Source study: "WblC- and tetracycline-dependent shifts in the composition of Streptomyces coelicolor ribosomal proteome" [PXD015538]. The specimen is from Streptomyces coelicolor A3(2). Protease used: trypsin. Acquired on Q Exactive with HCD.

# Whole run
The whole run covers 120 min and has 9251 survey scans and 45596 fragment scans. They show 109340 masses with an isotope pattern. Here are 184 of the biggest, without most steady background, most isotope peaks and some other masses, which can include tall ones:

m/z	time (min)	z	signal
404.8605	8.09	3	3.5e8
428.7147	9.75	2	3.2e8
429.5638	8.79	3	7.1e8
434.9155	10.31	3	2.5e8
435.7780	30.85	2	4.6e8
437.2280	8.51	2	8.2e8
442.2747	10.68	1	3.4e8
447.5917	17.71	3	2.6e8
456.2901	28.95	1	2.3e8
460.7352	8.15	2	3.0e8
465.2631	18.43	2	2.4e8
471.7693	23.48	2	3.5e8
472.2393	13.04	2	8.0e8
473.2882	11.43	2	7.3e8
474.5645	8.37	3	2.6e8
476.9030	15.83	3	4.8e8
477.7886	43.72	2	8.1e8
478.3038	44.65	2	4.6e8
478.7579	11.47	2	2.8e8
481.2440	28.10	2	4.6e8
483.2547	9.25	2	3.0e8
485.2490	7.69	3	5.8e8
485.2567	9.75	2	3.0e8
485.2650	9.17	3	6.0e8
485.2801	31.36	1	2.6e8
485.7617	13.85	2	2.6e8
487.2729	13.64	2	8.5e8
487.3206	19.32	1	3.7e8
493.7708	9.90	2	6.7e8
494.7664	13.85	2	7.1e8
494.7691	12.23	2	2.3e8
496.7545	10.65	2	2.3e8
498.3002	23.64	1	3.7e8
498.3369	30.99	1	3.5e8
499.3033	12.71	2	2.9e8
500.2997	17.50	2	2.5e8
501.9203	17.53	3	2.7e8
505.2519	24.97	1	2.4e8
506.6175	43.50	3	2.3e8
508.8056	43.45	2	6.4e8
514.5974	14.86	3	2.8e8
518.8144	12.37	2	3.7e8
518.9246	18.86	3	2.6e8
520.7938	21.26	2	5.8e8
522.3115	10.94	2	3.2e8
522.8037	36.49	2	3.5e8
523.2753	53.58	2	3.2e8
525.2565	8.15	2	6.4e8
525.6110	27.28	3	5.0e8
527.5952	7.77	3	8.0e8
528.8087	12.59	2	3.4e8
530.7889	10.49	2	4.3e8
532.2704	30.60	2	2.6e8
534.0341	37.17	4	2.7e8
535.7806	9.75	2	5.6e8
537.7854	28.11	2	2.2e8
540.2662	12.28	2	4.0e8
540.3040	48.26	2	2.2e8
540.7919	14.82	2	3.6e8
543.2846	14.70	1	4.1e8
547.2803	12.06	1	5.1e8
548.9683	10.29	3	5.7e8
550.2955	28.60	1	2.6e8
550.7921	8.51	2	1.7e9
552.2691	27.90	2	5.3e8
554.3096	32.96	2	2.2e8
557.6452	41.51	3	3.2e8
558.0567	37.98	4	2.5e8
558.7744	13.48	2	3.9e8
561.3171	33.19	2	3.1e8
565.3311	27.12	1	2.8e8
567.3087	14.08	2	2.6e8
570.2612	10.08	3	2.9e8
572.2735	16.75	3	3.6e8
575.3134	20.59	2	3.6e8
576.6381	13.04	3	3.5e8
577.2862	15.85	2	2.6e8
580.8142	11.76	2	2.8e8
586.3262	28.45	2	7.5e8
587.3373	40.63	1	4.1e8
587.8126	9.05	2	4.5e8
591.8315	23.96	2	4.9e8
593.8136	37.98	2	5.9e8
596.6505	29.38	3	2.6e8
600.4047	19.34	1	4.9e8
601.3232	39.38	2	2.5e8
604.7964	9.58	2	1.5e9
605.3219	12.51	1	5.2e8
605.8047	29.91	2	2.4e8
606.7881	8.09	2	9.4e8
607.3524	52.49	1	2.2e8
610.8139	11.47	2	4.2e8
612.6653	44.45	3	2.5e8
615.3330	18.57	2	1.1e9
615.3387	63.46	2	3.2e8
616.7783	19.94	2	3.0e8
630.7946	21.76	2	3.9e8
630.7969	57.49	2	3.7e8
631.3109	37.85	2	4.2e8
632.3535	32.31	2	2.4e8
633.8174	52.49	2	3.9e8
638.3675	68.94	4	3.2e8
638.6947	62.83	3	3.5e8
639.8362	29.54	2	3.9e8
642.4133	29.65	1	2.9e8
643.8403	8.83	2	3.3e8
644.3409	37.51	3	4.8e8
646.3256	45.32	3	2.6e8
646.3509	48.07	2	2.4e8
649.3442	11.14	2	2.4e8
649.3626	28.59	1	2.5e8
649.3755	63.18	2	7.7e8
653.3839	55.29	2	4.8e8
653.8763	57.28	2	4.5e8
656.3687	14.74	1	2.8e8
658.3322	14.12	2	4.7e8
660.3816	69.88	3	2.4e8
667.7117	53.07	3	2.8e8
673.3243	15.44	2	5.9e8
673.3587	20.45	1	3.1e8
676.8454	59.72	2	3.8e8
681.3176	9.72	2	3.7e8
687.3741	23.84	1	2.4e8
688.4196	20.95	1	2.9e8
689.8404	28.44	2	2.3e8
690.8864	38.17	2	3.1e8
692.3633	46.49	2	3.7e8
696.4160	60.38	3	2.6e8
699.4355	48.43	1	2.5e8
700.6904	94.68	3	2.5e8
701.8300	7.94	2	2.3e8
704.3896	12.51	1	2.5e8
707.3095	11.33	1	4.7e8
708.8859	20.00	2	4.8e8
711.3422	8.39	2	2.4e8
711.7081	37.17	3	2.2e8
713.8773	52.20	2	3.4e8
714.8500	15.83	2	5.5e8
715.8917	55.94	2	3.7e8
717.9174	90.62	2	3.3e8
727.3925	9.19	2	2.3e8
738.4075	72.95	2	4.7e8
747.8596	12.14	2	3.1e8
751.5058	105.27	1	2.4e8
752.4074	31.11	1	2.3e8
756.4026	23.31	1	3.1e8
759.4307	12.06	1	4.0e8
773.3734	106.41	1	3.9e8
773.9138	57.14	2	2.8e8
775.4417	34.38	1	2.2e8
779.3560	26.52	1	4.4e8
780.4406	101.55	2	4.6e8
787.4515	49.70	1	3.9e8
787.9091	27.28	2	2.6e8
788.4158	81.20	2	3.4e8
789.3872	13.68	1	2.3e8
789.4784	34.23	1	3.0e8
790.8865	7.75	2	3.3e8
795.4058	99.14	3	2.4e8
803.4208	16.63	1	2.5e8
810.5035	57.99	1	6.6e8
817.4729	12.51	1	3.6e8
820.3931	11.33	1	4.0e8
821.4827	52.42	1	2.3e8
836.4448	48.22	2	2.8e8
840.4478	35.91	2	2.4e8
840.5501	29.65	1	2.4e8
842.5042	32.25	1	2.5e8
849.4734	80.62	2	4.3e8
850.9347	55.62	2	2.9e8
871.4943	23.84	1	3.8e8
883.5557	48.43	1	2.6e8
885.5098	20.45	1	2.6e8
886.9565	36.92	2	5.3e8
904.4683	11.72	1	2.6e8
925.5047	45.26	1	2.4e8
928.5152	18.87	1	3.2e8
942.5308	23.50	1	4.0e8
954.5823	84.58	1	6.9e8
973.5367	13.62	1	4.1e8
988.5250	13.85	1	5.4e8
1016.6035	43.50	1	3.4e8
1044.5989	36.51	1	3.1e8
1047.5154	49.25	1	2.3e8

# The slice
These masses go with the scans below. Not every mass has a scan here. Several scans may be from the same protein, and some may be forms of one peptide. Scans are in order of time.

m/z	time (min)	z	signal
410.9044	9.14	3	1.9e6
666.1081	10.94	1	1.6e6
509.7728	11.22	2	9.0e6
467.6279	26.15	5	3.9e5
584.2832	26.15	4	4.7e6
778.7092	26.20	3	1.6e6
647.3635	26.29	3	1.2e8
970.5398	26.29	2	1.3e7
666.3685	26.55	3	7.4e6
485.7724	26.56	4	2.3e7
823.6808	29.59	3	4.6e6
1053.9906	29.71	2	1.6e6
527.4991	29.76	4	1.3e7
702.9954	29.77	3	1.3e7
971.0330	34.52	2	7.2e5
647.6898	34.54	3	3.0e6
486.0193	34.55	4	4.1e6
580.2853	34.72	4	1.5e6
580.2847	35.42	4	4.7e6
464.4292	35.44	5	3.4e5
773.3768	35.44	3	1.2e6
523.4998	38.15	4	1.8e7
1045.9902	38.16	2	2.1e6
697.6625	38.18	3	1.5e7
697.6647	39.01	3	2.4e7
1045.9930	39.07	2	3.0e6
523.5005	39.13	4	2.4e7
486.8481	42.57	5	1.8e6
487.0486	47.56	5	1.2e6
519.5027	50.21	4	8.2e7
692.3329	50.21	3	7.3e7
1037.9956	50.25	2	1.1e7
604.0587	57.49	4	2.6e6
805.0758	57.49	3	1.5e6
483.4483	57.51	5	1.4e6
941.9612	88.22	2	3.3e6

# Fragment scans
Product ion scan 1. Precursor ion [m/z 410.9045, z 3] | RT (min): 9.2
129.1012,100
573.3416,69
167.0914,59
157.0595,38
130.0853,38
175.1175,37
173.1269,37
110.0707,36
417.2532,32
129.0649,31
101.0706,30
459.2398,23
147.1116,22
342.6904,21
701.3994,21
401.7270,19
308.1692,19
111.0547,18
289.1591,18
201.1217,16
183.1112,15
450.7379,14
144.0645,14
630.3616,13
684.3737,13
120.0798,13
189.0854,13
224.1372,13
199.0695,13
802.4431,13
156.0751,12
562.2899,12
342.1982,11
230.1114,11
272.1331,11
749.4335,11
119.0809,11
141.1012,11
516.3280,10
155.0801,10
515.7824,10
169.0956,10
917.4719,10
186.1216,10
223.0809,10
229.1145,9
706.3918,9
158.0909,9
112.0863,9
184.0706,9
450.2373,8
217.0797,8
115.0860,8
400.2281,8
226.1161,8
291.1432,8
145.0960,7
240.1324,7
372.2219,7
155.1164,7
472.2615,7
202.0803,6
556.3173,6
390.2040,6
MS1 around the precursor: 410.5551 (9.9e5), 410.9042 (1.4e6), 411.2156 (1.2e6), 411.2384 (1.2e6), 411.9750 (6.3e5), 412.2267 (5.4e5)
Marked peaks: 147.1116 y1; 372.2219 y4; 308.1692 b2; 129.1012 y1-H2O; 130.0853 y1-NH3; 201.1217 y2-NH3; 110.0707 immonium H; 112.0863 immonium R-NH3
Match: IH[Carbamidomethyl]NLRPAPGAK - very low / [Carbamidomethyl]-IHNLRPAPGAK - very low

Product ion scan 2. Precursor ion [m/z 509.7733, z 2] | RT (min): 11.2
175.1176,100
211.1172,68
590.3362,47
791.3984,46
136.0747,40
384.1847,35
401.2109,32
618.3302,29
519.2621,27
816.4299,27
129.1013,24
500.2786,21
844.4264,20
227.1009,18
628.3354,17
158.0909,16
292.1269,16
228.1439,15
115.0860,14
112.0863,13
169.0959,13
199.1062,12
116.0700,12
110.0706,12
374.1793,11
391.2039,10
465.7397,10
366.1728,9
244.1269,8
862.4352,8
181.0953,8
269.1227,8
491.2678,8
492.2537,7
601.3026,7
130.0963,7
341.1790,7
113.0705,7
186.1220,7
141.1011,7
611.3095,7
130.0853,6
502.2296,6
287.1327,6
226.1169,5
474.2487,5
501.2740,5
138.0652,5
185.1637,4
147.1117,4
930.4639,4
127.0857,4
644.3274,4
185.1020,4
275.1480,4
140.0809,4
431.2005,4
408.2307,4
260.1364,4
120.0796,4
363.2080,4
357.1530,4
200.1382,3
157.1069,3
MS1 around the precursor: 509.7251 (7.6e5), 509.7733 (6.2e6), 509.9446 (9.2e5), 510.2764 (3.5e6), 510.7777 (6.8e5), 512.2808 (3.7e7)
Marked peaks: 175.1176 y1; 401.2109 y3; 500.2786 y4; 628.3354 y5; 791.3984 y6; 474.2487 y7++; 228.1439 b2; 391.2039 b3; 519.2621 b4; 260.1364 b4++; 618.3302 b5; 844.4264 b7; 157.1069 y1-H2O; 158.0909 y1-NH3; 287.1327 y2-NH3; 384.1847 y3-NH3; 611.3095 y5-NH3; 930.4639 y7-NH3; 465.7397 y7-NH3++; 211.1172 b2-NH3; 374.1793 b3-NH3; 601.3026 b5-NH3; 363.2080 a3; 491.2678 a4; 590.3362 a5; 816.4299 a7; 199.1062 internal PE-CO; 227.1009 internal PE; 292.1269 internal YQ; 112.0863 immonium R-NH3; 136.0747 immonium Y
Match: ARYQVPER - high

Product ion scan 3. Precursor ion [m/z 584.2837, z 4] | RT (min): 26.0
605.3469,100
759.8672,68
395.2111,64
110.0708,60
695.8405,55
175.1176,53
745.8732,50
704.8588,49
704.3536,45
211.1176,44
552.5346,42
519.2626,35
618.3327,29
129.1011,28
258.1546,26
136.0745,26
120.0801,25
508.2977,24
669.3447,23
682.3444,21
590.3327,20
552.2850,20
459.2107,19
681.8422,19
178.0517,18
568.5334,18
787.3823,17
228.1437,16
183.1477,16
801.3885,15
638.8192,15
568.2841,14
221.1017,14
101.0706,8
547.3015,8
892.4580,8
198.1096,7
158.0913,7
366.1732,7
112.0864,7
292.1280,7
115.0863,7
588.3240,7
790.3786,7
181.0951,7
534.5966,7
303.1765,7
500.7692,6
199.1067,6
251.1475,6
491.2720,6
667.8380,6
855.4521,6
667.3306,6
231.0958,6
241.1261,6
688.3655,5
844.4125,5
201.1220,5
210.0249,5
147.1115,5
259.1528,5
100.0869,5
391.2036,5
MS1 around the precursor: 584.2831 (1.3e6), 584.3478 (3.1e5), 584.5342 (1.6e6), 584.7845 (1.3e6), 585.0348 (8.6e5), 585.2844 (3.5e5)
Against scan 2, the neutral mass is about 1315.57 Da heavier. Recurring here: scan 2's b2, b3, b4, b5 and y1.
Marked peaks: 175.1176 y1; 459.2107 y3; 669.3447 y5; 228.1437 b2; 391.2036 b3; 519.2626 b4; 618.3327 b5; 500.7692 b8++; 638.8192 b10++; 667.3306 b11++; 695.8405 b12++; 759.8672 b13++; 158.0913 y1-NH3; 258.1546 y2-CH4SO; 395.2111 y3-CH4SO; 508.2977 y4-CH4SO; 605.3469 y5-CH4SO; 211.1176 b2-NH3; 491.2720 a4; 590.3327 a5; 568.2841 p-CH4SO++++; 101.0706 immonium Q; 110.0708 immonium H; 112.0864 immonium R-NH3; 120.0801 immonium F; 136.0745 immonium Y; 568.5334 p-CH4SO++++ 13C; 667.8380 b11++ 13C
Match: ARYQVPERFEGGQM[Oxidation]PLHM[Oxidation]R - high

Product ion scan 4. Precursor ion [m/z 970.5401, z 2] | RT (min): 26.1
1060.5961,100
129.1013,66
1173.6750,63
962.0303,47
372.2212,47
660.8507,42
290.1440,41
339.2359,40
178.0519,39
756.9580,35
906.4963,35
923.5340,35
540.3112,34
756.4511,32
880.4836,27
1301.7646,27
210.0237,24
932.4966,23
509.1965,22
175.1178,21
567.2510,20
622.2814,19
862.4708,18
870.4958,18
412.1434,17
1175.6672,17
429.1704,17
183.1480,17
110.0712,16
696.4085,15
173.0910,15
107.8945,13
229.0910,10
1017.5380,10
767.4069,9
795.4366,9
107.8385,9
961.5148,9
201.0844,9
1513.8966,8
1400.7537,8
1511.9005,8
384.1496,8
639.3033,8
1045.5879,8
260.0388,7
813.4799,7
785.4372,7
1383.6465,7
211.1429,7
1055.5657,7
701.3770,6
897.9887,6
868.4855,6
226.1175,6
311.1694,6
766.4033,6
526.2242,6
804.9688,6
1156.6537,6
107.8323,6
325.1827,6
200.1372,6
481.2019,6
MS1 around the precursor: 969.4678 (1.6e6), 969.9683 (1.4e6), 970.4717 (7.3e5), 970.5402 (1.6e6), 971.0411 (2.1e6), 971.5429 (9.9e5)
Marked peaks: 372.2212 y4; 540.3112 y6; 696.4085 y7; 923.5340 y9; 1060.5961 y10; 1173.6750 y11; 1301.7646 y12; 1511.9005 y14; 756.4511 y14++; 813.4799 y15++; 870.4958 y16++; 201.0844 b2; 429.1704 b4; 526.2242 b5; 639.3033 b6; 767.4069 b7; 880.4836 b8; 1017.5380 b9; 1400.7537 b12; 129.1013 y1-H2O; 200.1372 y2-H2O; 906.4963 y9-NH3; 1156.6537 y11-NH3; 804.9688 y15-NH3++; 412.1434 b4-NH3; 509.1965 b5-NH3; 622.2814 b6-NH3; 862.4708 b8-H2O; 173.0910 a2; 961.5148 p-H2O++; 962.0303 p-NH3++; 183.1480 internal PL-CO; 211.1429 internal PL; 226.1175 internal APG; 229.0910 internal NN; 325.1827 internal NPL; 339.2359 internal PLK; 110.0712 immonium H; 756.9580 y14++ 13C
Match: AENNPLKIHNLRPAPGAK - high

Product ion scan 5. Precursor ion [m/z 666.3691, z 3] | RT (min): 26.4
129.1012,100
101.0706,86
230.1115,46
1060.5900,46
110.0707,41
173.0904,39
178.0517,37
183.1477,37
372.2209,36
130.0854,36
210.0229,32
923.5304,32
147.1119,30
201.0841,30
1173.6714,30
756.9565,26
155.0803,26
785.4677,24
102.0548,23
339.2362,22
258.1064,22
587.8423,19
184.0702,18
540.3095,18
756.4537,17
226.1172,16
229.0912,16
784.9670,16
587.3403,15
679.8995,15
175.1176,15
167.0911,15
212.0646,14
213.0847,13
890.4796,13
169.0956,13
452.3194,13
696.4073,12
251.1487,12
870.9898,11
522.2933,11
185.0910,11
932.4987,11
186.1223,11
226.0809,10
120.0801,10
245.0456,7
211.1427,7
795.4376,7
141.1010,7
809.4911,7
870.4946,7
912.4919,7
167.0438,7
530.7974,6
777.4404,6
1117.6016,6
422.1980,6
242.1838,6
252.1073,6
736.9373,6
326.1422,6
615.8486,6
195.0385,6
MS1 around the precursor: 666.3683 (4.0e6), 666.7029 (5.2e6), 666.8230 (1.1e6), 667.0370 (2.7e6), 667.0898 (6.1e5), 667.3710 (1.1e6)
Compared with scan 4, the neutral mass is about 57.02 Da heavier. Shared peaks include that scan's y4, y6, y7, y9, y10, y11, y14++ and y16++. Moved by the same mass: that scan's b2 to 258.1064.
Marked peaks: 147.1119 y1; 372.2209 y4; 540.3095 y6; 696.4073 y7; 809.4911 y8; 923.5304 y9; 1060.5900 y10; 530.7974 y10++; 1173.6714 y11; 587.3403 y11++; 756.4537 y14++; 870.4946 y16++; 258.1064 b2; 890.4796 b16++; 129.1012 y1-H2O; 130.0854 y1-NH3; 101.0706 a1; 230.1115 a2; 141.1010 internal PA-CO; 155.0803 internal PG; 169.0956 internal PA; 183.1477 internal PL-CO; 211.1427 internal PL; 226.1172 internal APG; 229.0912 internal NN; 242.1838 internal LK; 251.1487 internal IH; 252.1073 internal HN; 326.1422 internal NNP; 339.2362 internal PLK; 452.3194 internal PLKI; 102.0548 immonium E; 110.0707 immonium H; 587.8423 y11++ 13C; 756.9565 y14++ 13C; 870.9898 y16++ 13C
Match: [Carbamidomethyl]-AENNPLKIHNLRPAPGAK - low / AENNPLK[Carbamidomethyl]IHNLRPAPGAK - very low

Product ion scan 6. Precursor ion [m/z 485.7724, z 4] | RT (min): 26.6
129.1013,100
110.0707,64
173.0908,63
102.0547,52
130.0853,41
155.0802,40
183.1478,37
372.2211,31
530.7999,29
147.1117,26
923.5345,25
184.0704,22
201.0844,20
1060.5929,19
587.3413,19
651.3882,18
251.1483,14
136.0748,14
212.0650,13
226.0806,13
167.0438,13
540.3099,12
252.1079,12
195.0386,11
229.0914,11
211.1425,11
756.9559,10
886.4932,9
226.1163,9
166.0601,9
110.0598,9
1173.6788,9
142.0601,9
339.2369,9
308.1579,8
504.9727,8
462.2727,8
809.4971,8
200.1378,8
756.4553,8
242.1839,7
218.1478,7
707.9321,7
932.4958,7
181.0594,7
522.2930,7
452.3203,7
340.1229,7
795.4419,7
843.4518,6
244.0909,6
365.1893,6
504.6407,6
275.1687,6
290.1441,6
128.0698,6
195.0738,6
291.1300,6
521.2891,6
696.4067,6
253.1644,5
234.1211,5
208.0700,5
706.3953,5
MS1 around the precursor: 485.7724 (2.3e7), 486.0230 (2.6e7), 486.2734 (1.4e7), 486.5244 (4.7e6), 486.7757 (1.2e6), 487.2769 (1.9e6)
Same neutral mass as scan 4, in a different charge state and at about the same time. The peaks in common include that scan's b2, y4, y6, y7, y9, y10, y11 and y14++.
Marked peaks: 147.1117 y1; 218.1478 y2; 275.1687 y3; 372.2211 y4; 540.3099 y6; 696.4067 y7; 809.4971 y8; 923.5345 y9; 462.2727 y9++; 1060.5929 y10; 530.7999 y10++; 1173.6788 y11; 587.3413 y11++; 651.3882 y12++; 707.9321 y13++; 756.4553 y14++; 504.6407 y14+++; 201.0844 b2; 129.1013 y1-H2O; 130.0853 y1-NH3; 200.1378 y2-H2O; 173.0908 a2; 155.0802 internal PG; 183.1478 internal PL-CO; 211.1425 internal PL; 226.0806 internal EN-H2O; 226.1163 internal APG; 229.0914 internal NN; 242.1839 internal LK; 244.0909 internal EN; 251.1483 internal IH; 252.1079 internal HN; 339.2369 internal PLK; 365.1893 internal IHN; 452.3203 internal PLKI; 521.2891 internal HNLR; 102.0547 immonium E; 110.0707 immonium H; 504.9727 y14+++ 13C; 756.9559 y14++ 13C
Match: AENNPLKIHNLRPAPGAK - high

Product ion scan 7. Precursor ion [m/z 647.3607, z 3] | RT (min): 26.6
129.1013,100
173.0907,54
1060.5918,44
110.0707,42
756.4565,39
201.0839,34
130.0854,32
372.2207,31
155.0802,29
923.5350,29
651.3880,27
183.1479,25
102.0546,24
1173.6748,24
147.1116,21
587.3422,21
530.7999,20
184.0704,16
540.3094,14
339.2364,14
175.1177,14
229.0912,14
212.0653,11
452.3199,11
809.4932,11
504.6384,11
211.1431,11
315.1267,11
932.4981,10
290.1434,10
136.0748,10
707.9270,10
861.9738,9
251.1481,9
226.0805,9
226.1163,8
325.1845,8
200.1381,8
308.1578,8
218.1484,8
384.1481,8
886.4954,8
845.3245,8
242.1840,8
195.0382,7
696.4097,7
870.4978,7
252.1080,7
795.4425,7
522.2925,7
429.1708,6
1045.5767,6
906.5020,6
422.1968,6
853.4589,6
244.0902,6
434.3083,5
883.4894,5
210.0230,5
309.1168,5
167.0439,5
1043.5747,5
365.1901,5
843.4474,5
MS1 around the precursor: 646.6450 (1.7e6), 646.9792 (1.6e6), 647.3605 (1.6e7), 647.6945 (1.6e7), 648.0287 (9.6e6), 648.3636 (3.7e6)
The same neutral mass as scan 6, in a different charge state and at about the same time. Recurring here: that scan's y9, y10, y10++, y11, y11++, y12++, y13++ and y14++.
Marked peaks: 147.1116 y1; 218.1484 y2; 372.2207 y4; 540.3094 y6; 696.4097 y7; 809.4932 y8; 923.5350 y9; 1060.5918 y10; 530.7999 y10++; 1173.6748 y11; 587.3422 y11++; 651.3880 y12++; 707.9270 y13++; 756.4565 y14++; 870.4978 y16++; 201.0839 b2; 315.1267 b3; 429.1708 b4; 861.9738 b16++; 129.1013 y1-H2O; 130.0854 y1-NH3; 200.1381 y2-H2O; 906.5020 y9-NH3; 1043.5747 y10-NH3; 853.4589 b16-NH3++; 173.0907 a2; 155.0802 internal PG; 183.1479 internal PL-CO; 211.1431 internal PL; 226.0805 internal EN-H2O; 226.1163 internal APG; 229.0912 internal NN; 242.1840 internal LK; 244.0902 internal EN; 251.1481 internal IH; 252.1080 internal HN; 325.1845 internal NPL; 339.2364 internal PLK; 365.1901 internal IHN; 452.3199 internal PLKI; 102.0546 immonium E; 110.0707 immonium H
Match: AENNPLKIHNLRPAPGAK - high

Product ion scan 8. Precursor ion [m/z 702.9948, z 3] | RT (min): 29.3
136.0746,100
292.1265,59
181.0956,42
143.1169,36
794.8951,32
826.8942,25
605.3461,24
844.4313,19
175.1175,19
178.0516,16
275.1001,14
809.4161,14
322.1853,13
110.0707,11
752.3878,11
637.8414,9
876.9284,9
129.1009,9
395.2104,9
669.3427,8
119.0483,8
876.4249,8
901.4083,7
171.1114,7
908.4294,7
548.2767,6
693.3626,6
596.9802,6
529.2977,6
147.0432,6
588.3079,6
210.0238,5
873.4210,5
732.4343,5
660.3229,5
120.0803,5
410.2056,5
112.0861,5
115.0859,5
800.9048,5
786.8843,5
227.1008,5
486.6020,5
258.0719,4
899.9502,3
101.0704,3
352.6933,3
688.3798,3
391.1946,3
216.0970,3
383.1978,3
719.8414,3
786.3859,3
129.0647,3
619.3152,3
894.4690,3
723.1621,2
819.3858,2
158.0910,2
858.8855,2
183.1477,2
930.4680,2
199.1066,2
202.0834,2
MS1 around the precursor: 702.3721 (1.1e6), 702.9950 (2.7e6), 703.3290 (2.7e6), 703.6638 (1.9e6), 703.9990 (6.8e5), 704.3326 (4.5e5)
Relative to scan 3, this peptide measures about 227.14 Da lighter. The peaks in common include that scan's y1 and y5. Shifted by that mass: that scan's b4 to 292.1265 (b2 here), b5 to 391.1946 (b3 here).
Marked peaks: 175.1175 y1; 669.3427 y5; 858.8855 y14++; 908.4294 y15++; 292.1265 b2; 391.1946 b3; 158.0910 y1-NH3; 395.2104 y3-CH4SO; 605.3461 y5-CH4SO; 826.8942 y14-CH4SO++; 876.4249 y15-CH4SO++; 275.1001 b2-NH3; 383.1978 internal PER; 101.0704 immonium Q; 110.0707 immonium H; 112.0861 immonium R-NH3; 120.0803 immonium F; 136.0746 immonium Y; 876.9284 y15-CH4SO++ 13C
Match: YQVPERFEGGQM[Oxidation]PLHM[Oxidation]R - fairly high

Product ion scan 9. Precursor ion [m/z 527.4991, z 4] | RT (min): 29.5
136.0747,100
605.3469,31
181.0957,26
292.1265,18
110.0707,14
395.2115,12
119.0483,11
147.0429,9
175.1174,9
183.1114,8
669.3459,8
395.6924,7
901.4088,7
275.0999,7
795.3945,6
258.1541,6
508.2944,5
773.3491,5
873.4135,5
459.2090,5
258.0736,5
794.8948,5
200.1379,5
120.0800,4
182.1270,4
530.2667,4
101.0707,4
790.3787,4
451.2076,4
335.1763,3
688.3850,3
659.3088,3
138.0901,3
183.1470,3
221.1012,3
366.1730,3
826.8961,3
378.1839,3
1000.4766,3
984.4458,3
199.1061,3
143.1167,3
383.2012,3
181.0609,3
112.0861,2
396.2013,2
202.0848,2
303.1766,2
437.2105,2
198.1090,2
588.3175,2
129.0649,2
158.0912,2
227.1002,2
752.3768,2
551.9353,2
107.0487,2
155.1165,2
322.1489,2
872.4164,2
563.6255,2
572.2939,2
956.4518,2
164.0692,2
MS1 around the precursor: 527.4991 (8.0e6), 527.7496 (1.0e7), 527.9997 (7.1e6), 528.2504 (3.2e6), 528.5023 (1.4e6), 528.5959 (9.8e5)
The same neutral mass as scan 8, in a different charge state and at about the same time. Shared peaks include scan 8's b2, y1 and y5.
Marked peaks: 175.1174 y1; 322.1489 y2; 459.2090 y3; 572.2939 y4; 669.3459 y5; 335.1763 y5++; 292.1265 b2; 158.0912 y1-NH3; 258.1541 y2-CH4SO; 395.2115 y3-CH4SO; 508.2944 y4-CH4SO; 605.3469 y5-CH4SO; 303.1766 y5-CH4SO++; 752.3768 y6-CH4SO; 275.0999 b2-NH3; 199.1061 internal PE-CO; 227.1002 internal PE; 383.2012 internal PER; 530.2667 internal PERF; 659.3088 internal PERFE; 101.0707 immonium Q; 110.0707 immonium H; 112.0861 immonium R-NH3; 120.0800 immonium F; 136.0747 immonium Y
Match: YQVPERFEGGQM[Oxidation]PLHM[Oxidation]R - fairly high

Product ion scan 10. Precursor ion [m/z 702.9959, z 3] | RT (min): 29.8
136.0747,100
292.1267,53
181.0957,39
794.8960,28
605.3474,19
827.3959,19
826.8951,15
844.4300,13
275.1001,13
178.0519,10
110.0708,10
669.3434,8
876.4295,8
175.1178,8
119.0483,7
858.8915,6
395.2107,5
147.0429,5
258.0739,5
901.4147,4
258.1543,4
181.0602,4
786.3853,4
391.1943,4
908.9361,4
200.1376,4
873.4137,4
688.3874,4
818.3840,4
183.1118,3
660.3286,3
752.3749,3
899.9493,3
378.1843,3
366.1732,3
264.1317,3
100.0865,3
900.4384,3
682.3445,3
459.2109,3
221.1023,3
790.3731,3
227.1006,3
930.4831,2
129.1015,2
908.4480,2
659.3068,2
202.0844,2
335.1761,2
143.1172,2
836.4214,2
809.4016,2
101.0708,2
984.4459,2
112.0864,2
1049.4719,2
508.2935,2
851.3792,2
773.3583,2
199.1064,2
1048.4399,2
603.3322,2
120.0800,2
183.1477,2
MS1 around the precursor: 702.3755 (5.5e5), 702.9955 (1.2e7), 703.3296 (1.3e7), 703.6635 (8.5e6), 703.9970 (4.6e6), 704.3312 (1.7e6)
Same neutral mass as scan 9, at another charge and at about the same time. Shared peaks include that scan's b2, y1, y3, y5 and y5++.
Marked peaks: 175.1178 y1; 459.2109 y3; 669.3434 y5; 335.1761 y5++; 858.8915 y14++; 292.1267 b2; 391.1943 b3; 258.1543 y2-CH4SO; 395.2107 y3-CH4SO; 508.2935 y4-CH4SO; 605.3474 y5-CH4SO; 826.8951 y14-CH4SO++; 275.1001 b2-NH3; 264.1317 a2; 199.1064 internal PE-CO; 227.1006 internal PE; 659.3068 internal PERFE; 101.0708 immonium Q; 110.0708 immonium H; 112.0864 immonium R-NH3; 120.0800 immonium F; 136.0747 immonium Y; 827.3959 y14-CH4SO++ 13C
Match: YQVPERFEGGQM[Oxidation]PLHM[Oxidation]R - fairly high

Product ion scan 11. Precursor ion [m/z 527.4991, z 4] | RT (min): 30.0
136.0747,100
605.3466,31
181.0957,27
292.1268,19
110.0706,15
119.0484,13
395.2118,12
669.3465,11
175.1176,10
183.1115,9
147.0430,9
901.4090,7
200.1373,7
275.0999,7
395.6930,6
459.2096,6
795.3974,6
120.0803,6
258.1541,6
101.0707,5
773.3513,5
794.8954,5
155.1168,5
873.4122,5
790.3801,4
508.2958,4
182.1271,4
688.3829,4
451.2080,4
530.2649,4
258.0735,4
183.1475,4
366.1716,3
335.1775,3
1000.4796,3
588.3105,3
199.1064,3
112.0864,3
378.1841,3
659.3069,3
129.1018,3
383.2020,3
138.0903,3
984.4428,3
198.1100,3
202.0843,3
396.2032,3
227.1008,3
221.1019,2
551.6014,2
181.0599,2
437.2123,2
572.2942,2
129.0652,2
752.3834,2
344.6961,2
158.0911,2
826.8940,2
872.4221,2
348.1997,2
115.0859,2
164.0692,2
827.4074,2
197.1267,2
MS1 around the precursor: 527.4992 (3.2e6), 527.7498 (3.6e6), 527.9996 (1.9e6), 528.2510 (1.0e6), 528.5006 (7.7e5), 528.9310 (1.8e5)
Same precursor as scan 9. Shared peaks include scan 9's b2, y1, y3, y4, y5 and y5++.
Marked peaks: 175.1176 y1; 459.2096 y3; 572.2942 y4; 669.3465 y5; 335.1775 y5++; 292.1268 b2; 158.0911 y1-NH3; 258.1541 y2-CH4SO; 395.2118 y3-CH4SO; 508.2958 y4-CH4SO; 605.3466 y5-CH4SO; 752.3834 y6-CH4SO; 275.0999 b2-NH3; 197.1267 internal VP; 199.1064 internal PE-CO; 227.1008 internal PE; 348.1997 internal PLH; 383.2020 internal PER; 530.2649 internal PERF; 659.3069 internal PERFE; 101.0707 immonium Q; 110.0706 immonium H; 112.0864 immonium R-NH3; 120.0803 immonium F; 136.0747 immonium Y
Match: YQVPERFEGGQM[Oxidation]PLHM[Oxidation]R - fairly high

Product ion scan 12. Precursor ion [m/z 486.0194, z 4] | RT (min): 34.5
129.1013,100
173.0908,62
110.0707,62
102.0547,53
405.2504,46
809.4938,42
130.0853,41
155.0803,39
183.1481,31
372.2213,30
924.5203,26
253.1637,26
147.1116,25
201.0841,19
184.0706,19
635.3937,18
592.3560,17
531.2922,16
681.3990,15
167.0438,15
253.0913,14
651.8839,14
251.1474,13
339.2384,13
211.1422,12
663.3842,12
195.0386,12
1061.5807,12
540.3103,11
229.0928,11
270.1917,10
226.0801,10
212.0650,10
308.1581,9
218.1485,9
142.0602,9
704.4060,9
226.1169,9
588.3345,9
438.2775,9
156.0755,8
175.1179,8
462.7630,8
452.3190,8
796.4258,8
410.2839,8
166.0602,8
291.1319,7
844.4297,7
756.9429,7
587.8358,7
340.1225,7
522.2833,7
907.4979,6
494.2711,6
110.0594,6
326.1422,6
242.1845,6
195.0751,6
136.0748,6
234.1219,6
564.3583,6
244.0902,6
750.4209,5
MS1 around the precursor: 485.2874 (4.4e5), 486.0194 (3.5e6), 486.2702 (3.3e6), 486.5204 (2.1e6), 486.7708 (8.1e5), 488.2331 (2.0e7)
Against scan 4, the neutral mass is about 0.98 Da heavier. Shared peaks include that scan's b2, y4 and y6. Moved by the same mass, divided by the ion's charge: scan 4's y9 to 924.5203, y10 to 1061.5807, y14++ to 756.9429.
Marked peaks: 147.1116 y1; 218.1485 y2; 372.2213 y4; 540.3103 y6; 809.4938 y8; 405.2504 y8++; 924.5203 y9; 462.7630 y9++; 1061.5807 y10; 531.2922 y10++; 587.8358 y11++; 651.8839 y12++; 756.9429 y14++; 201.0841 b2; 129.1013 y1-H2O; 130.0853 y1-NH3; 907.4979 y9-NH3; 173.0908 a2; 155.0803 internal PG; 183.1481 internal PL-CO; 211.1422 internal PL; 226.0801 internal EN-H2O; 226.1169 internal APG; 229.0928 internal NN; 242.1845 internal LK; 244.0902 internal EN; 251.1474 internal IH; 253.0913 internal HN[Deamidated]; 270.1917 internal LR; 326.1422 internal NNP; 339.2384 internal PLK; 438.2775 internal LRPA; 452.3190 internal PLKI; 494.2711 internal KIHN[Deamidated]; 704.4060 internal PLKIHN[Deamidated]; 102.0547 immonium E; 110.0707 immonium H; 588.3345 y11++ 13C
Match: AENNPLKIHN[Deamidated]LRPAPGAK - high

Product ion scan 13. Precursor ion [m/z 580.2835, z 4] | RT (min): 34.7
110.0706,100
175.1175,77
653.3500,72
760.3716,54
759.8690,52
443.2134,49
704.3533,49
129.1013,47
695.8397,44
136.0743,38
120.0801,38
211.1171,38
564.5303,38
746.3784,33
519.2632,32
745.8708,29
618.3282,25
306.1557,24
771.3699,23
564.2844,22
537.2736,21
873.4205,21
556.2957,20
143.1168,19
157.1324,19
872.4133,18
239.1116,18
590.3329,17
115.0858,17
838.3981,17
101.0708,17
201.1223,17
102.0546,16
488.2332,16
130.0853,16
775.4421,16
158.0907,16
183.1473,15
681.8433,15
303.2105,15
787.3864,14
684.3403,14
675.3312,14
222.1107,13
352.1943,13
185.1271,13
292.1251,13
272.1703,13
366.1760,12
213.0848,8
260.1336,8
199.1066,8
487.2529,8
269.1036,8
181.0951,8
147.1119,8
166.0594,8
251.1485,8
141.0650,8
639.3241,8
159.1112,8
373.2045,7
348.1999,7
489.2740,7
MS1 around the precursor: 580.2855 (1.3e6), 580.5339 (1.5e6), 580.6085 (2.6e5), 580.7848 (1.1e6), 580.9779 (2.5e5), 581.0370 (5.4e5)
Relative to scan 3, this peptide measures about 16.00 Da lighter. Recurring here: scan 3's b4, b5, b12++, b13++ and y1. Shifted by that mass: scan 3's y3 to 443.2134, y5 to 653.3500.
Marked peaks: 175.1175 y1; 306.1557 y2; 443.2134 y3; 222.1107 y3++; 556.2957 y4; 653.3500 y5; 519.2632 b4; 260.1336 b4++; 618.3282 b5; 695.8397 b12++; 759.8690 b13++; 158.0907 y1-NH3; 211.1171 b2-NH3; 590.3329 a5; 564.2844 p-CH4SO++++; 251.1485 internal LH; 269.1036 internal HM; 292.1251 internal YQ; 348.1999 internal PLH; 101.0708 immonium Q; 102.0546 immonium E; 110.0706 immonium H; 120.0801 immonium F; 136.0743 immonium Y; 564.5303 p-CH4SO++++ 13C; 760.3716 b13++ 13C
Match: ARYQVPERFEGGQM[Oxidation]PLHMR - high

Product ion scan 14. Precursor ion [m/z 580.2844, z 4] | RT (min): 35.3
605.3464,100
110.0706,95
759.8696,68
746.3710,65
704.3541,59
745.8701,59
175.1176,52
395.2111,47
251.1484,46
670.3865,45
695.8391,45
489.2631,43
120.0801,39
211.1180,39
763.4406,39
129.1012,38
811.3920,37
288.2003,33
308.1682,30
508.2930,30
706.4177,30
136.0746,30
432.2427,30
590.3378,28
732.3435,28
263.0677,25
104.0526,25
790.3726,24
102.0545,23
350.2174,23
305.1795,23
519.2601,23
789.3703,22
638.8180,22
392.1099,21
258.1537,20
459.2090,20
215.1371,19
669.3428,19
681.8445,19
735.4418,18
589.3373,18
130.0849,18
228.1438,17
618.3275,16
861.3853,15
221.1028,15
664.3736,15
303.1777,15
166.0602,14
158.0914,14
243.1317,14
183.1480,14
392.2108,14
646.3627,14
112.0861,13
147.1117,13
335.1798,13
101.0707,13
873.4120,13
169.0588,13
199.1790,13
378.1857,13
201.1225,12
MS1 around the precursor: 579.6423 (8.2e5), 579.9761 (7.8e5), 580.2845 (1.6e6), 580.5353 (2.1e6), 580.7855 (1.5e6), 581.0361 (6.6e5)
Same precursor as scan 13. A modification may sit on another residue here, which would move the fragments between the two sites. Shared peaks include that scan's b4, b5, b12++, b13++ and y1.
Marked peaks: 175.1176 y1; 459.2090 y3; 669.3428 y5; 335.1798 y5++; 228.1438 b2; 519.2601 b4; 618.3275 b5; 638.8180 b10++; 695.8391 b12++; 759.8696 b13++; 158.0914 y1-NH3; 258.1537 y2-CH4SO; 395.2111 y3-CH4SO; 508.2930 y4-CH4SO; 605.3464 y5-CH4SO; 303.1777 y5-CH4SO++; 211.1180 b2-NH3; 590.3378 a5; 101.0707 immonium Q; 102.0545 immonium E; 104.0526 immonium M; 110.0706 immonium H; 112.0861 immonium R-NH3; 120.0801 immonium F; 136.0746 immonium Y
Match: ARYQVPERFEGGQMPLHM[Oxidation]R - high

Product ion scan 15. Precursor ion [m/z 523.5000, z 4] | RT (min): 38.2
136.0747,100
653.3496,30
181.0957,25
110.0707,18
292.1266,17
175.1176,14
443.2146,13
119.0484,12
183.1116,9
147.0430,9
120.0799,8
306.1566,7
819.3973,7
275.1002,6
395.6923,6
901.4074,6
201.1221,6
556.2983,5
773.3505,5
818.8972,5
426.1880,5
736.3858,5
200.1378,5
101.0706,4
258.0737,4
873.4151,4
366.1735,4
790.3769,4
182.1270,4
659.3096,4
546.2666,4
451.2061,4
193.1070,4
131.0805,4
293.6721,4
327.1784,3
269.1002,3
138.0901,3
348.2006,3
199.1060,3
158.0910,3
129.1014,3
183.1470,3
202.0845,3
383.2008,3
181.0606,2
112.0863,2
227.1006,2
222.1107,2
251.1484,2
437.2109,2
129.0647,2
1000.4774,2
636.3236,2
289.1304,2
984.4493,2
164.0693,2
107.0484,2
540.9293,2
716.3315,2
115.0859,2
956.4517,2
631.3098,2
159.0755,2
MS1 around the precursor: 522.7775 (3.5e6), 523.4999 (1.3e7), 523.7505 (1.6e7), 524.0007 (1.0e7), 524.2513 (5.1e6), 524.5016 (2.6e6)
Relative to scan 8, the neutral mass is about 15.99 Da lighter. Shared peaks include scan 8's b2 and y1. Moved by the same mass: scan 8's y5 to 653.3496.
Marked peaks: 175.1176 y1; 306.1566 y2; 443.2146 y3; 222.1107 y3++; 556.2983 y4; 653.3496 y5; 327.1784 y5++; 292.1266 b2; 158.0910 y1-NH3; 289.1304 y2-NH3; 426.1880 y3-NH3; 636.3236 y5-NH3; 736.3858 y6-CH4SO; 275.1002 b2-NH3; 199.1060 internal PE-CO; 227.1006 internal PE; 251.1484 internal LH; 348.2006 internal PLH; 383.2008 internal PER; 659.3096 internal PERFE; 716.3315 internal PERFEG; 101.0706 immonium Q; 110.0707 immonium H; 112.0863 immonium R-NH3; 120.0799 immonium F; 136.0747 immonium Y
Match: YQVPERFEGGQM[Oxidation]PLHMR - fairly high

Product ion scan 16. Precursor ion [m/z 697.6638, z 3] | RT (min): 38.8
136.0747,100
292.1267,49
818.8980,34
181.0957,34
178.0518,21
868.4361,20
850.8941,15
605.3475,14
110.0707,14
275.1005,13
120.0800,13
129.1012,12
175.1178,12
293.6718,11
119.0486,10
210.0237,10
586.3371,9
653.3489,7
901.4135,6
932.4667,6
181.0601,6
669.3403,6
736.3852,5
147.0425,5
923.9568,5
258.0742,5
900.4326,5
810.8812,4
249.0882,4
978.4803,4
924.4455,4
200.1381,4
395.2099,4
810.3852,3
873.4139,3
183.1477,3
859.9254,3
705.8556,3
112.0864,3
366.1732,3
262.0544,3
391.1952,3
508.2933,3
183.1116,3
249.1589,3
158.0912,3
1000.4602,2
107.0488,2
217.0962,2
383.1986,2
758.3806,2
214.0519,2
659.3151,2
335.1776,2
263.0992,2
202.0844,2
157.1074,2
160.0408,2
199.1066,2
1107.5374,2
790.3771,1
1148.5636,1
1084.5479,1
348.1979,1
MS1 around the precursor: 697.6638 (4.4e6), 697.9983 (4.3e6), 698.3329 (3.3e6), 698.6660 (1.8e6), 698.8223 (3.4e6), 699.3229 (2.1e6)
Marked peaks: 175.1178 y1; 669.3403 y5; 335.1776 y5++; 850.8941 y14++; 900.4326 y15++; 292.1267 b2; 391.1952 b3; 157.1074 y1-H2O; 158.0912 y1-NH3; 395.2099 y3-CH4SO; 508.2933 y4-CH4SO; 605.3475 y5-CH4SO; 736.3852 y6-CH4SO; 978.4803 y9-CH4SO; 818.8980 y14-CH4SO++; 868.4361 y15-CH4SO++; 275.1005 b2-NH3; 348.1979 internal PLH; 383.1986 internal PER; 659.3151 internal PERFE; 110.0707 immonium H; 112.0864 immonium R-NH3; 120.0800 immonium F; 136.0747 immonium Y
Match: YQVPERFEGGQMPLHM[Oxidation]R - low / YQVPERFEGGQM[Oxidation]PLHMR - low

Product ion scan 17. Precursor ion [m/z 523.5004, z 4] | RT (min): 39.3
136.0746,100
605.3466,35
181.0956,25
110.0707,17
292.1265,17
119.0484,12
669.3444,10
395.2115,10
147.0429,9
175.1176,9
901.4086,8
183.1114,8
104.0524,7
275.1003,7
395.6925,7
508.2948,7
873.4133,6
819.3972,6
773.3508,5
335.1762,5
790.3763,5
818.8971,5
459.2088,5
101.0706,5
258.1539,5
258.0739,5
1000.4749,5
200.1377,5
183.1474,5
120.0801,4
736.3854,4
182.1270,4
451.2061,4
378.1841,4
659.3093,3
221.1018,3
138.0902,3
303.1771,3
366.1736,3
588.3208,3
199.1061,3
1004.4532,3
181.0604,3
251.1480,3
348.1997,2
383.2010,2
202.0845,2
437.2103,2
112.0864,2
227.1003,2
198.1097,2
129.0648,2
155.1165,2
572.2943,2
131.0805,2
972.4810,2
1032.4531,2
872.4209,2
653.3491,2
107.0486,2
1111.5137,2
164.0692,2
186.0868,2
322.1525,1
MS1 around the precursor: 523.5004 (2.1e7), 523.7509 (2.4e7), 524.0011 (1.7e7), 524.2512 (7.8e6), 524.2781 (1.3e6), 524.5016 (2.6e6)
Relative to scan 8, the neutral mass is about 15.99 Da lighter. Shared peaks include scan 8's b2, y1 and y5.
Marked peaks: 175.1176 y1; 322.1525 y2; 459.2088 y3; 572.2943 y4; 669.3444 y5; 335.1762 y5++; 292.1265 b2; 258.1539 y2-CH4SO; 395.2115 y3-CH4SO; 508.2948 y4-CH4SO; 605.3466 y5-CH4SO; 303.1771 y5-CH4SO++; 736.3854 y6-CH4SO; 275.1003 b2-NH3; 186.0868 internal GQ; 199.1061 internal PE-CO; 227.1003 internal PE; 251.1480 internal LH; 348.1997 internal PLH; 383.2010 internal PER; 659.3093 internal PERFE; 101.0706 immonium Q; 104.0524 immonium M; 110.0707 immonium H; 112.0864 immonium R-NH3; 120.0801 immonium F; 136.0746 immonium Y
Match: YQVPERFEGGQMPLHM[Oxidation]R - fairly high

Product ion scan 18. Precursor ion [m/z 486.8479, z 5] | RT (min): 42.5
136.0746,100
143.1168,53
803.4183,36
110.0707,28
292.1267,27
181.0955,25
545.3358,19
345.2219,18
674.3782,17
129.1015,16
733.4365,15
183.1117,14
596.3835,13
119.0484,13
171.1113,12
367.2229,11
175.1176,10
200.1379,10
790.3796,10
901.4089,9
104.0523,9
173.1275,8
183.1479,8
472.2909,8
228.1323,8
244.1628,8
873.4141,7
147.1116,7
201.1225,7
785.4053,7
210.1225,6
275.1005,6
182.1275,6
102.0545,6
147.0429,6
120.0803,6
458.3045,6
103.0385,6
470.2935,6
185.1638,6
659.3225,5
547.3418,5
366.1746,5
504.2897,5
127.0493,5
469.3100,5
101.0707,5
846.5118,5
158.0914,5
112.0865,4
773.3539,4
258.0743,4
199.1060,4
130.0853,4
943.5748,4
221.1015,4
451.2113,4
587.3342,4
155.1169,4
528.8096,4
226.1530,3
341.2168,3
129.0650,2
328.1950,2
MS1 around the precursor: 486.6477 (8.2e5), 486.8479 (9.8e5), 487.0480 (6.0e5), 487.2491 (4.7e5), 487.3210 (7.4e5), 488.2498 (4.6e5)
Marked peaks: 147.1116 y1; 244.1628 y2; 504.2897 y8++; 292.1267 b2; 129.1015 y1-H2O; 130.0853 y1-NH3; 226.1530 y2-H2O; 596.3835 y5-CH4SO; 275.1005 b2-NH3; 101.0707 immonium Q; 102.0545 immonium E; 104.0523 immonium M; 110.0707 immonium H; 112.0865 immonium R-NH3; 120.0803 immonium F; 136.0746 immonium Y
Match: YQVPERFEGGQMPLHM[Oxidation]RLPK via the M+1 peak - low / YQVPERFEGGQM[Oxidation]PLHMRLPK via the M+1 peak - very low

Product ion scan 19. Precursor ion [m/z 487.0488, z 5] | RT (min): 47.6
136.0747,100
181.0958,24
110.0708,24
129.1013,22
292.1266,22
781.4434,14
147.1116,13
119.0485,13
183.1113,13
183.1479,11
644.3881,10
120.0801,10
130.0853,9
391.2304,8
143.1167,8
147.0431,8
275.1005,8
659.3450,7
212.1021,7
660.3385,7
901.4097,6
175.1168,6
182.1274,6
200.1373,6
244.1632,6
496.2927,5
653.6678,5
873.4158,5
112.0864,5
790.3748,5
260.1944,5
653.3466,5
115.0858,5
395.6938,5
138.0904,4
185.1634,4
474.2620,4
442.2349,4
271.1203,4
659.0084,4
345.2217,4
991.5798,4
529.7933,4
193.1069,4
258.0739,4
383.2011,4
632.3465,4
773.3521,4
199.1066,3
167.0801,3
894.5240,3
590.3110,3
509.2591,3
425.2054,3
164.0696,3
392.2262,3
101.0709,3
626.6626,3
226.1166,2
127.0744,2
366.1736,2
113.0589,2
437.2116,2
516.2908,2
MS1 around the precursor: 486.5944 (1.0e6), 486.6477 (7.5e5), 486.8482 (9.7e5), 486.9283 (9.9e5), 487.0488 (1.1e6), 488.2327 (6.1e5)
Marked peaks: 147.1116 y1; 244.1632 y2; 644.3881 y5; 781.4434 y6; 894.5240 y7; 991.5798 y8; 496.2927 y8++; 292.1266 b2; 129.1013 y1-H2O; 130.0853 y1-NH3; 275.1005 b2-NH3; 383.2011 internal PER; 425.2054 internal HMR; 101.0709 immonium Q; 110.0708 immonium H; 112.0864 immonium R-NH3; 120.0801 immonium F; 136.0747 immonium Y
Match: YQVPERFEGGQM[Oxidation]PLHMRLPK via the M+2 peak - fairly high

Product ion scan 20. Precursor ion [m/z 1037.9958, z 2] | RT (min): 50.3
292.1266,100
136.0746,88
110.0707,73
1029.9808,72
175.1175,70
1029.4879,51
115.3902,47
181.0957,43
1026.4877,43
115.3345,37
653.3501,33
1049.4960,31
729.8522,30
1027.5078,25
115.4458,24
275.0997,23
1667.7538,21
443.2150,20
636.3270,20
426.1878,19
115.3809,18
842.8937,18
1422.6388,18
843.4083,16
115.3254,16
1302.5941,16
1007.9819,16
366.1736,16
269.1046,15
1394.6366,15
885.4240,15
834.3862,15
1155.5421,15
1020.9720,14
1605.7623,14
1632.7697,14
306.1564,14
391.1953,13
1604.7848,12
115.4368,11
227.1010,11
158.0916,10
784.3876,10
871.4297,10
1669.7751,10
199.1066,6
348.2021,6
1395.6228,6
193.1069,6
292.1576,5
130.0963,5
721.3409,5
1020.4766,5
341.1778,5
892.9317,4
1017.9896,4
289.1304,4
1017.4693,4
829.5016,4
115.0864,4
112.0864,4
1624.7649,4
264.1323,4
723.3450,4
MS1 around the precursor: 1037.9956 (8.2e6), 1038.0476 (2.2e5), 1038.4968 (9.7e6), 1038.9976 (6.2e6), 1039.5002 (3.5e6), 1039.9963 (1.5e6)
Against scan 15, the neutral mass is about 15.99 Da lighter. The peaks in common include scan 15's b2, y1, y2, y3 and y5.
Marked peaks: 175.1175 y1; 306.1564 y2; 443.2150 y3; 653.3501 y5; 784.3876 y6; 1026.4877 y9; 1302.5941 y11; 729.8522 y12++; 842.8937 y14++; 292.1266 b2; 391.1953 b3; 1049.4960 b8; 1422.6388 b12; 1632.7697 b14; 885.4240 b15++; 158.0916 y1-NH3; 289.1304 y2-NH3; 426.1878 y3-NH3; 636.3270 y5-NH3; 721.3409 y12-NH3++; 1667.7538 y14-NH3; 834.3862 y14-NH3++; 275.0997 b2-NH3; 264.1323 a2; 1394.6366 a12; 1604.7848 a14; 1029.4879 p-NH3++; 199.1066 internal PE-CO; 227.1010 internal PE; 269.1046 internal HM; 348.2021 internal PLH; 110.0707 immonium H; 112.0864 immonium R-NH3; 136.0746 immonium Y; 1029.9808 p-NH3++ 13C
Match: YQVPERFEGGQMPLHMR - high

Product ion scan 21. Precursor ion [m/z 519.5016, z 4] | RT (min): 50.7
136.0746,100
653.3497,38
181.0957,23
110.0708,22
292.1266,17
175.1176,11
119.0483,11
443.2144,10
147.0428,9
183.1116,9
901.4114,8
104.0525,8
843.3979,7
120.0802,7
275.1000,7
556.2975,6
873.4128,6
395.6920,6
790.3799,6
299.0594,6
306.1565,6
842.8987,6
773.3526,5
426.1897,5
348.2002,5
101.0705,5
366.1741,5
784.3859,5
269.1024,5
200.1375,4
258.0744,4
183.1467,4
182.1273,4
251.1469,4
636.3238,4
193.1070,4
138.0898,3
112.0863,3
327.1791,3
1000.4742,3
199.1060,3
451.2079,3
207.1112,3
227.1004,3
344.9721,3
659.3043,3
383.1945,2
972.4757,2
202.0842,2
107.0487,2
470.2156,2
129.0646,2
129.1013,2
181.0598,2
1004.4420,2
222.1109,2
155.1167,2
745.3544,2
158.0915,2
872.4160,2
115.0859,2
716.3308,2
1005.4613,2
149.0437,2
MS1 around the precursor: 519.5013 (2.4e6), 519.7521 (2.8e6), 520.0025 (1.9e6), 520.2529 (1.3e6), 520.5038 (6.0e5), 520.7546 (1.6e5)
Same neutral mass as scan 20, in a different charge state and at about the same time. Shared peaks include that scan's b2, y1, y2, y3, y5, y6 and y14++.
Marked peaks: 175.1176 y1; 306.1565 y2; 443.2144 y3; 222.1109 y3++; 556.2975 y4; 653.3497 y5; 327.1791 y5++; 784.3859 y6; 842.8987 y14++; 292.1266 b2; 158.0915 y1-NH3; 426.1897 y3-NH3; 636.3238 y5-NH3; 275.1000 b2-NH3; 199.1060 internal PE-CO; 227.1004 internal PE; 251.1469 internal LH; 269.1024 internal HM; 348.2002 internal PLH; 659.3043 internal PERFE; 716.3308 internal PERFEG; 101.0705 immonium Q; 104.0525 immonium M; 110.0708 immonium H; 112.0863 immonium R-NH3; 120.0802 immonium F; 136.0746 immonium Y; 843.3979 y14++ 13C
Match: YQVPERFEGGQMPLHMR - high

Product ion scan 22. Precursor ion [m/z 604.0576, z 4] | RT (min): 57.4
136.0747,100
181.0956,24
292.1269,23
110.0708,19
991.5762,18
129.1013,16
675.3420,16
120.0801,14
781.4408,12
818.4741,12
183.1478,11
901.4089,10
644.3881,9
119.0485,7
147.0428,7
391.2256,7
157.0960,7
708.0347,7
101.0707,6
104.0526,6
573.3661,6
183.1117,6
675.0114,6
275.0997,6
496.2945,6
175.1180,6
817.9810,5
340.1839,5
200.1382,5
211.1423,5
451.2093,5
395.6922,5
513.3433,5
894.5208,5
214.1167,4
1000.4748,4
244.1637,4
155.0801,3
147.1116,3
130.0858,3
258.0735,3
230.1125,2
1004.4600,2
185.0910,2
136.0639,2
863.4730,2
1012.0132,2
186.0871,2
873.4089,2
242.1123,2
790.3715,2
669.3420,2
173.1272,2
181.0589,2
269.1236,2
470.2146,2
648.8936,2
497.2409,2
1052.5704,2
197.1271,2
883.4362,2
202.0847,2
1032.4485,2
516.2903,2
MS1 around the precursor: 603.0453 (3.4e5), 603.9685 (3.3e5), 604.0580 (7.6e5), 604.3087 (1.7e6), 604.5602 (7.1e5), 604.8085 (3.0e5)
Against scan 21, this peptide measures about 338.22 Da heavier. The peaks in common include scan 21's b2. Shifted by that mass, divided by the ion's charge: scan 21's y1 to 513.3433 (y4 here), y2 to 644.3881 (y5 here), y3 to 781.4408 (y6 here), y3++ to 391.2256 (y6++ here), y4 to 894.5208 (y7 here).
Marked peaks: 147.1116 y1; 244.1637 y2; 513.3433 y4; 644.3881 y5; 781.4408 y6; 391.2256 y6++; 894.5208 y7; 991.5762 y8; 496.2945 y8++; 1012.0132 y17++; 675.0114 y17+++; 708.0347 y18+++; 292.1269 b2; 129.1013 y1-H2O; 130.0858 y1-NH3; 275.0997 b2-NH3; 183.1478 internal PL-CO; 186.0871 internal GQ; 197.1271 internal VP; 211.1423 internal PL; 101.0707 immonium Q; 104.0526 immonium M; 110.0708 immonium H; 120.0801 immonium F; 136.0747 immonium Y
Match: YQVPERFEGGQMPLHMRLPK - fairly high

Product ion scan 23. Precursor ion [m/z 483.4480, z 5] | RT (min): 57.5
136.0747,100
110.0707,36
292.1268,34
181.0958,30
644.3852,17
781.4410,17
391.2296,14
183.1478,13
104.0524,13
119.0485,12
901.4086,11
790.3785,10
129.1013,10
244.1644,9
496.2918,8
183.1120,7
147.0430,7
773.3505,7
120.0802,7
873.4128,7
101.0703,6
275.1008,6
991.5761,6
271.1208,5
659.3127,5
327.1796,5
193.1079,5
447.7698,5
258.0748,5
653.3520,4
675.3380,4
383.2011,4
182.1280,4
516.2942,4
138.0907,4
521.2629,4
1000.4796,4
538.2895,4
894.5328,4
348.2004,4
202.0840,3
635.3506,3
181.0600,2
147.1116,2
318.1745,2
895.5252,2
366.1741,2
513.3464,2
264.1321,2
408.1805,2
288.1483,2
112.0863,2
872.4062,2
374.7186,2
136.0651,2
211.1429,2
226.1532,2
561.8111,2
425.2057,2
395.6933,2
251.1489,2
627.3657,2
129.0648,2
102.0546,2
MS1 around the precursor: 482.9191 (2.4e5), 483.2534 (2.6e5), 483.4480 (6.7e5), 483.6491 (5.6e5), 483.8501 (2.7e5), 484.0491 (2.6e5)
The same neutral mass as scan 22, at another charge and at about the same time. Shared peaks include scan 22's y2, y4, y5, y6, y6++, y7, y8 and y8++.
Marked peaks: 147.1116 y1; 244.1644 y2; 513.3464 y4; 644.3852 y5; 781.4410 y6; 391.2296 y6++; 894.5328 y7; 447.7698 y7++; 991.5761 y8; 496.2918 y8++; 561.8111 y9++; 292.1268 b2; 129.1013 y1-H2O; 226.1532 y2-H2O; 627.3657 y5-NH3; 275.1008 b2-NH3; 264.1321 a2; 183.1478 internal PL-CO; 211.1429 internal PL; 251.1489 internal LH; 288.1483 internal MR; 348.2004 internal PLH; 383.2011 internal PER; 425.2057 internal HMR; 538.2895 internal LHMR; 659.3127 internal PERFE; 101.0703 immonium Q; 102.0546 immonium E; 104.0524 immonium M; 110.0707 immonium H; 112.0863 immonium R-NH3; 120.0802 immonium F; 136.0747 immonium Y
Match: YQVPERFEGGQMPLHMRLPK - fairly high

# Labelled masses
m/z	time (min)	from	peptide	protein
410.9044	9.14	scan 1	IH[Carbamidomethyl]NLRPAPGAK (only a guess)	rplO, if the peptide is right
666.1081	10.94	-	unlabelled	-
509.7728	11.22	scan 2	ARYQVPER	rplO
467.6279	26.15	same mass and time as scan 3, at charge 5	ARYQVPERFEGGQM[Oxidation]PLHM[Oxidation]R	rplO
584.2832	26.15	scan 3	ARYQVPERFEGGQM[Oxidation]PLHM[Oxidation]R	rplO
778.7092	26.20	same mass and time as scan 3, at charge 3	ARYQVPERFEGGQM[Oxidation]PLHM[Oxidation]R	rplO
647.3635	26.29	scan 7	AENNPLKIHNLRPAPGAK	rplO
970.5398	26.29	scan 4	AENNPLKIHNLRPAPGAK	rplO
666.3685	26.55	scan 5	[Carbamidomethyl]-AENNPLKIHNLRPAPGAK (uncertain)	rplO, if the peptide is right
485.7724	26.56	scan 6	AENNPLKIHNLRPAPGAK	rplO
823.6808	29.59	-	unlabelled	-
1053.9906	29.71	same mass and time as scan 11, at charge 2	YQVPERFEGGQM[Oxidation]PLHM[Oxidation]R	rplO
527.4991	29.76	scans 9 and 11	YQVPERFEGGQM[Oxidation]PLHM[Oxidation]R	rplO
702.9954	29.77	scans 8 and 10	YQVPERFEGGQM[Oxidation]PLHM[Oxidation]R	rplO
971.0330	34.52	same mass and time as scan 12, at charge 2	AENNPLKIHN[Deamidated]LRPAPGAK	rplO
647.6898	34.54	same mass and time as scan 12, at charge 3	AENNPLKIHN[Deamidated]LRPAPGAK	rplO
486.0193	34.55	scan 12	AENNPLKIHN[Deamidated]LRPAPGAK	rplO
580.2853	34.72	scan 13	ARYQVPERFEGGQM[Oxidation]PLHMR	rplO
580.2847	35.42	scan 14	ARYQVPERFEGGQMPLHM[Oxidation]R	rplO
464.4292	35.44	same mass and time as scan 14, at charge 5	ARYQVPERFEGGQMPLHM[Oxidation]R	rplO
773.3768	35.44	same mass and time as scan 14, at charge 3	ARYQVPERFEGGQMPLHM[Oxidation]R	rplO
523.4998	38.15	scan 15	YQVPERFEGGQM[Oxidation]PLHMR	rplO
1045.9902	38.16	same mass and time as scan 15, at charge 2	YQVPERFEGGQM[Oxidation]PLHMR	rplO
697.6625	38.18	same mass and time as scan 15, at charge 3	YQVPERFEGGQM[Oxidation]PLHMR	rplO
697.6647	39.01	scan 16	YQVPERFEGGQMPLHM[Oxidation]R (site uncertain)	rplO
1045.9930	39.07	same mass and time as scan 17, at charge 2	YQVPERFEGGQMPLHM[Oxidation]R	rplO
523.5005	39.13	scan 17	YQVPERFEGGQMPLHM[Oxidation]R	rplO
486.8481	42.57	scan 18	YQVPERFEGGQMPLHM[Oxidation]RLPK via the M+1 peak (only a guess)	rplO, if the peptide is right
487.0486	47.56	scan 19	YQVPERFEGGQM[Oxidation]PLHMRLPK via the M+2 peak	rplO
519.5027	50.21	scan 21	YQVPERFEGGQMPLHMR	rplO
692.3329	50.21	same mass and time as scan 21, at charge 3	YQVPERFEGGQMPLHMR	rplO
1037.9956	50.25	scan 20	YQVPERFEGGQMPLHMR	rplO
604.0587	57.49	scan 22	YQVPERFEGGQMPLHMRLPK	rplO
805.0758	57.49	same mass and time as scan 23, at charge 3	YQVPERFEGGQMPLHMRLPK	rplO
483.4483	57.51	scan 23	YQVPERFEGGQMPLHMRLPK	rplO
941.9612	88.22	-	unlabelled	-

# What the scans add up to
- Scans 2, 3, 4, 6, 7, 8, 9, 10, 11, 12, 13, 14, 15, 16, 17, 19, 20, 21, 22 and 23: 5 peptides of Large ribosomal subunit protein uL15 (rplO, P46787). These scans cover residues 2-19 and 45-66 of its 151 residues. Scans 1, 5 and 18 may belong here too.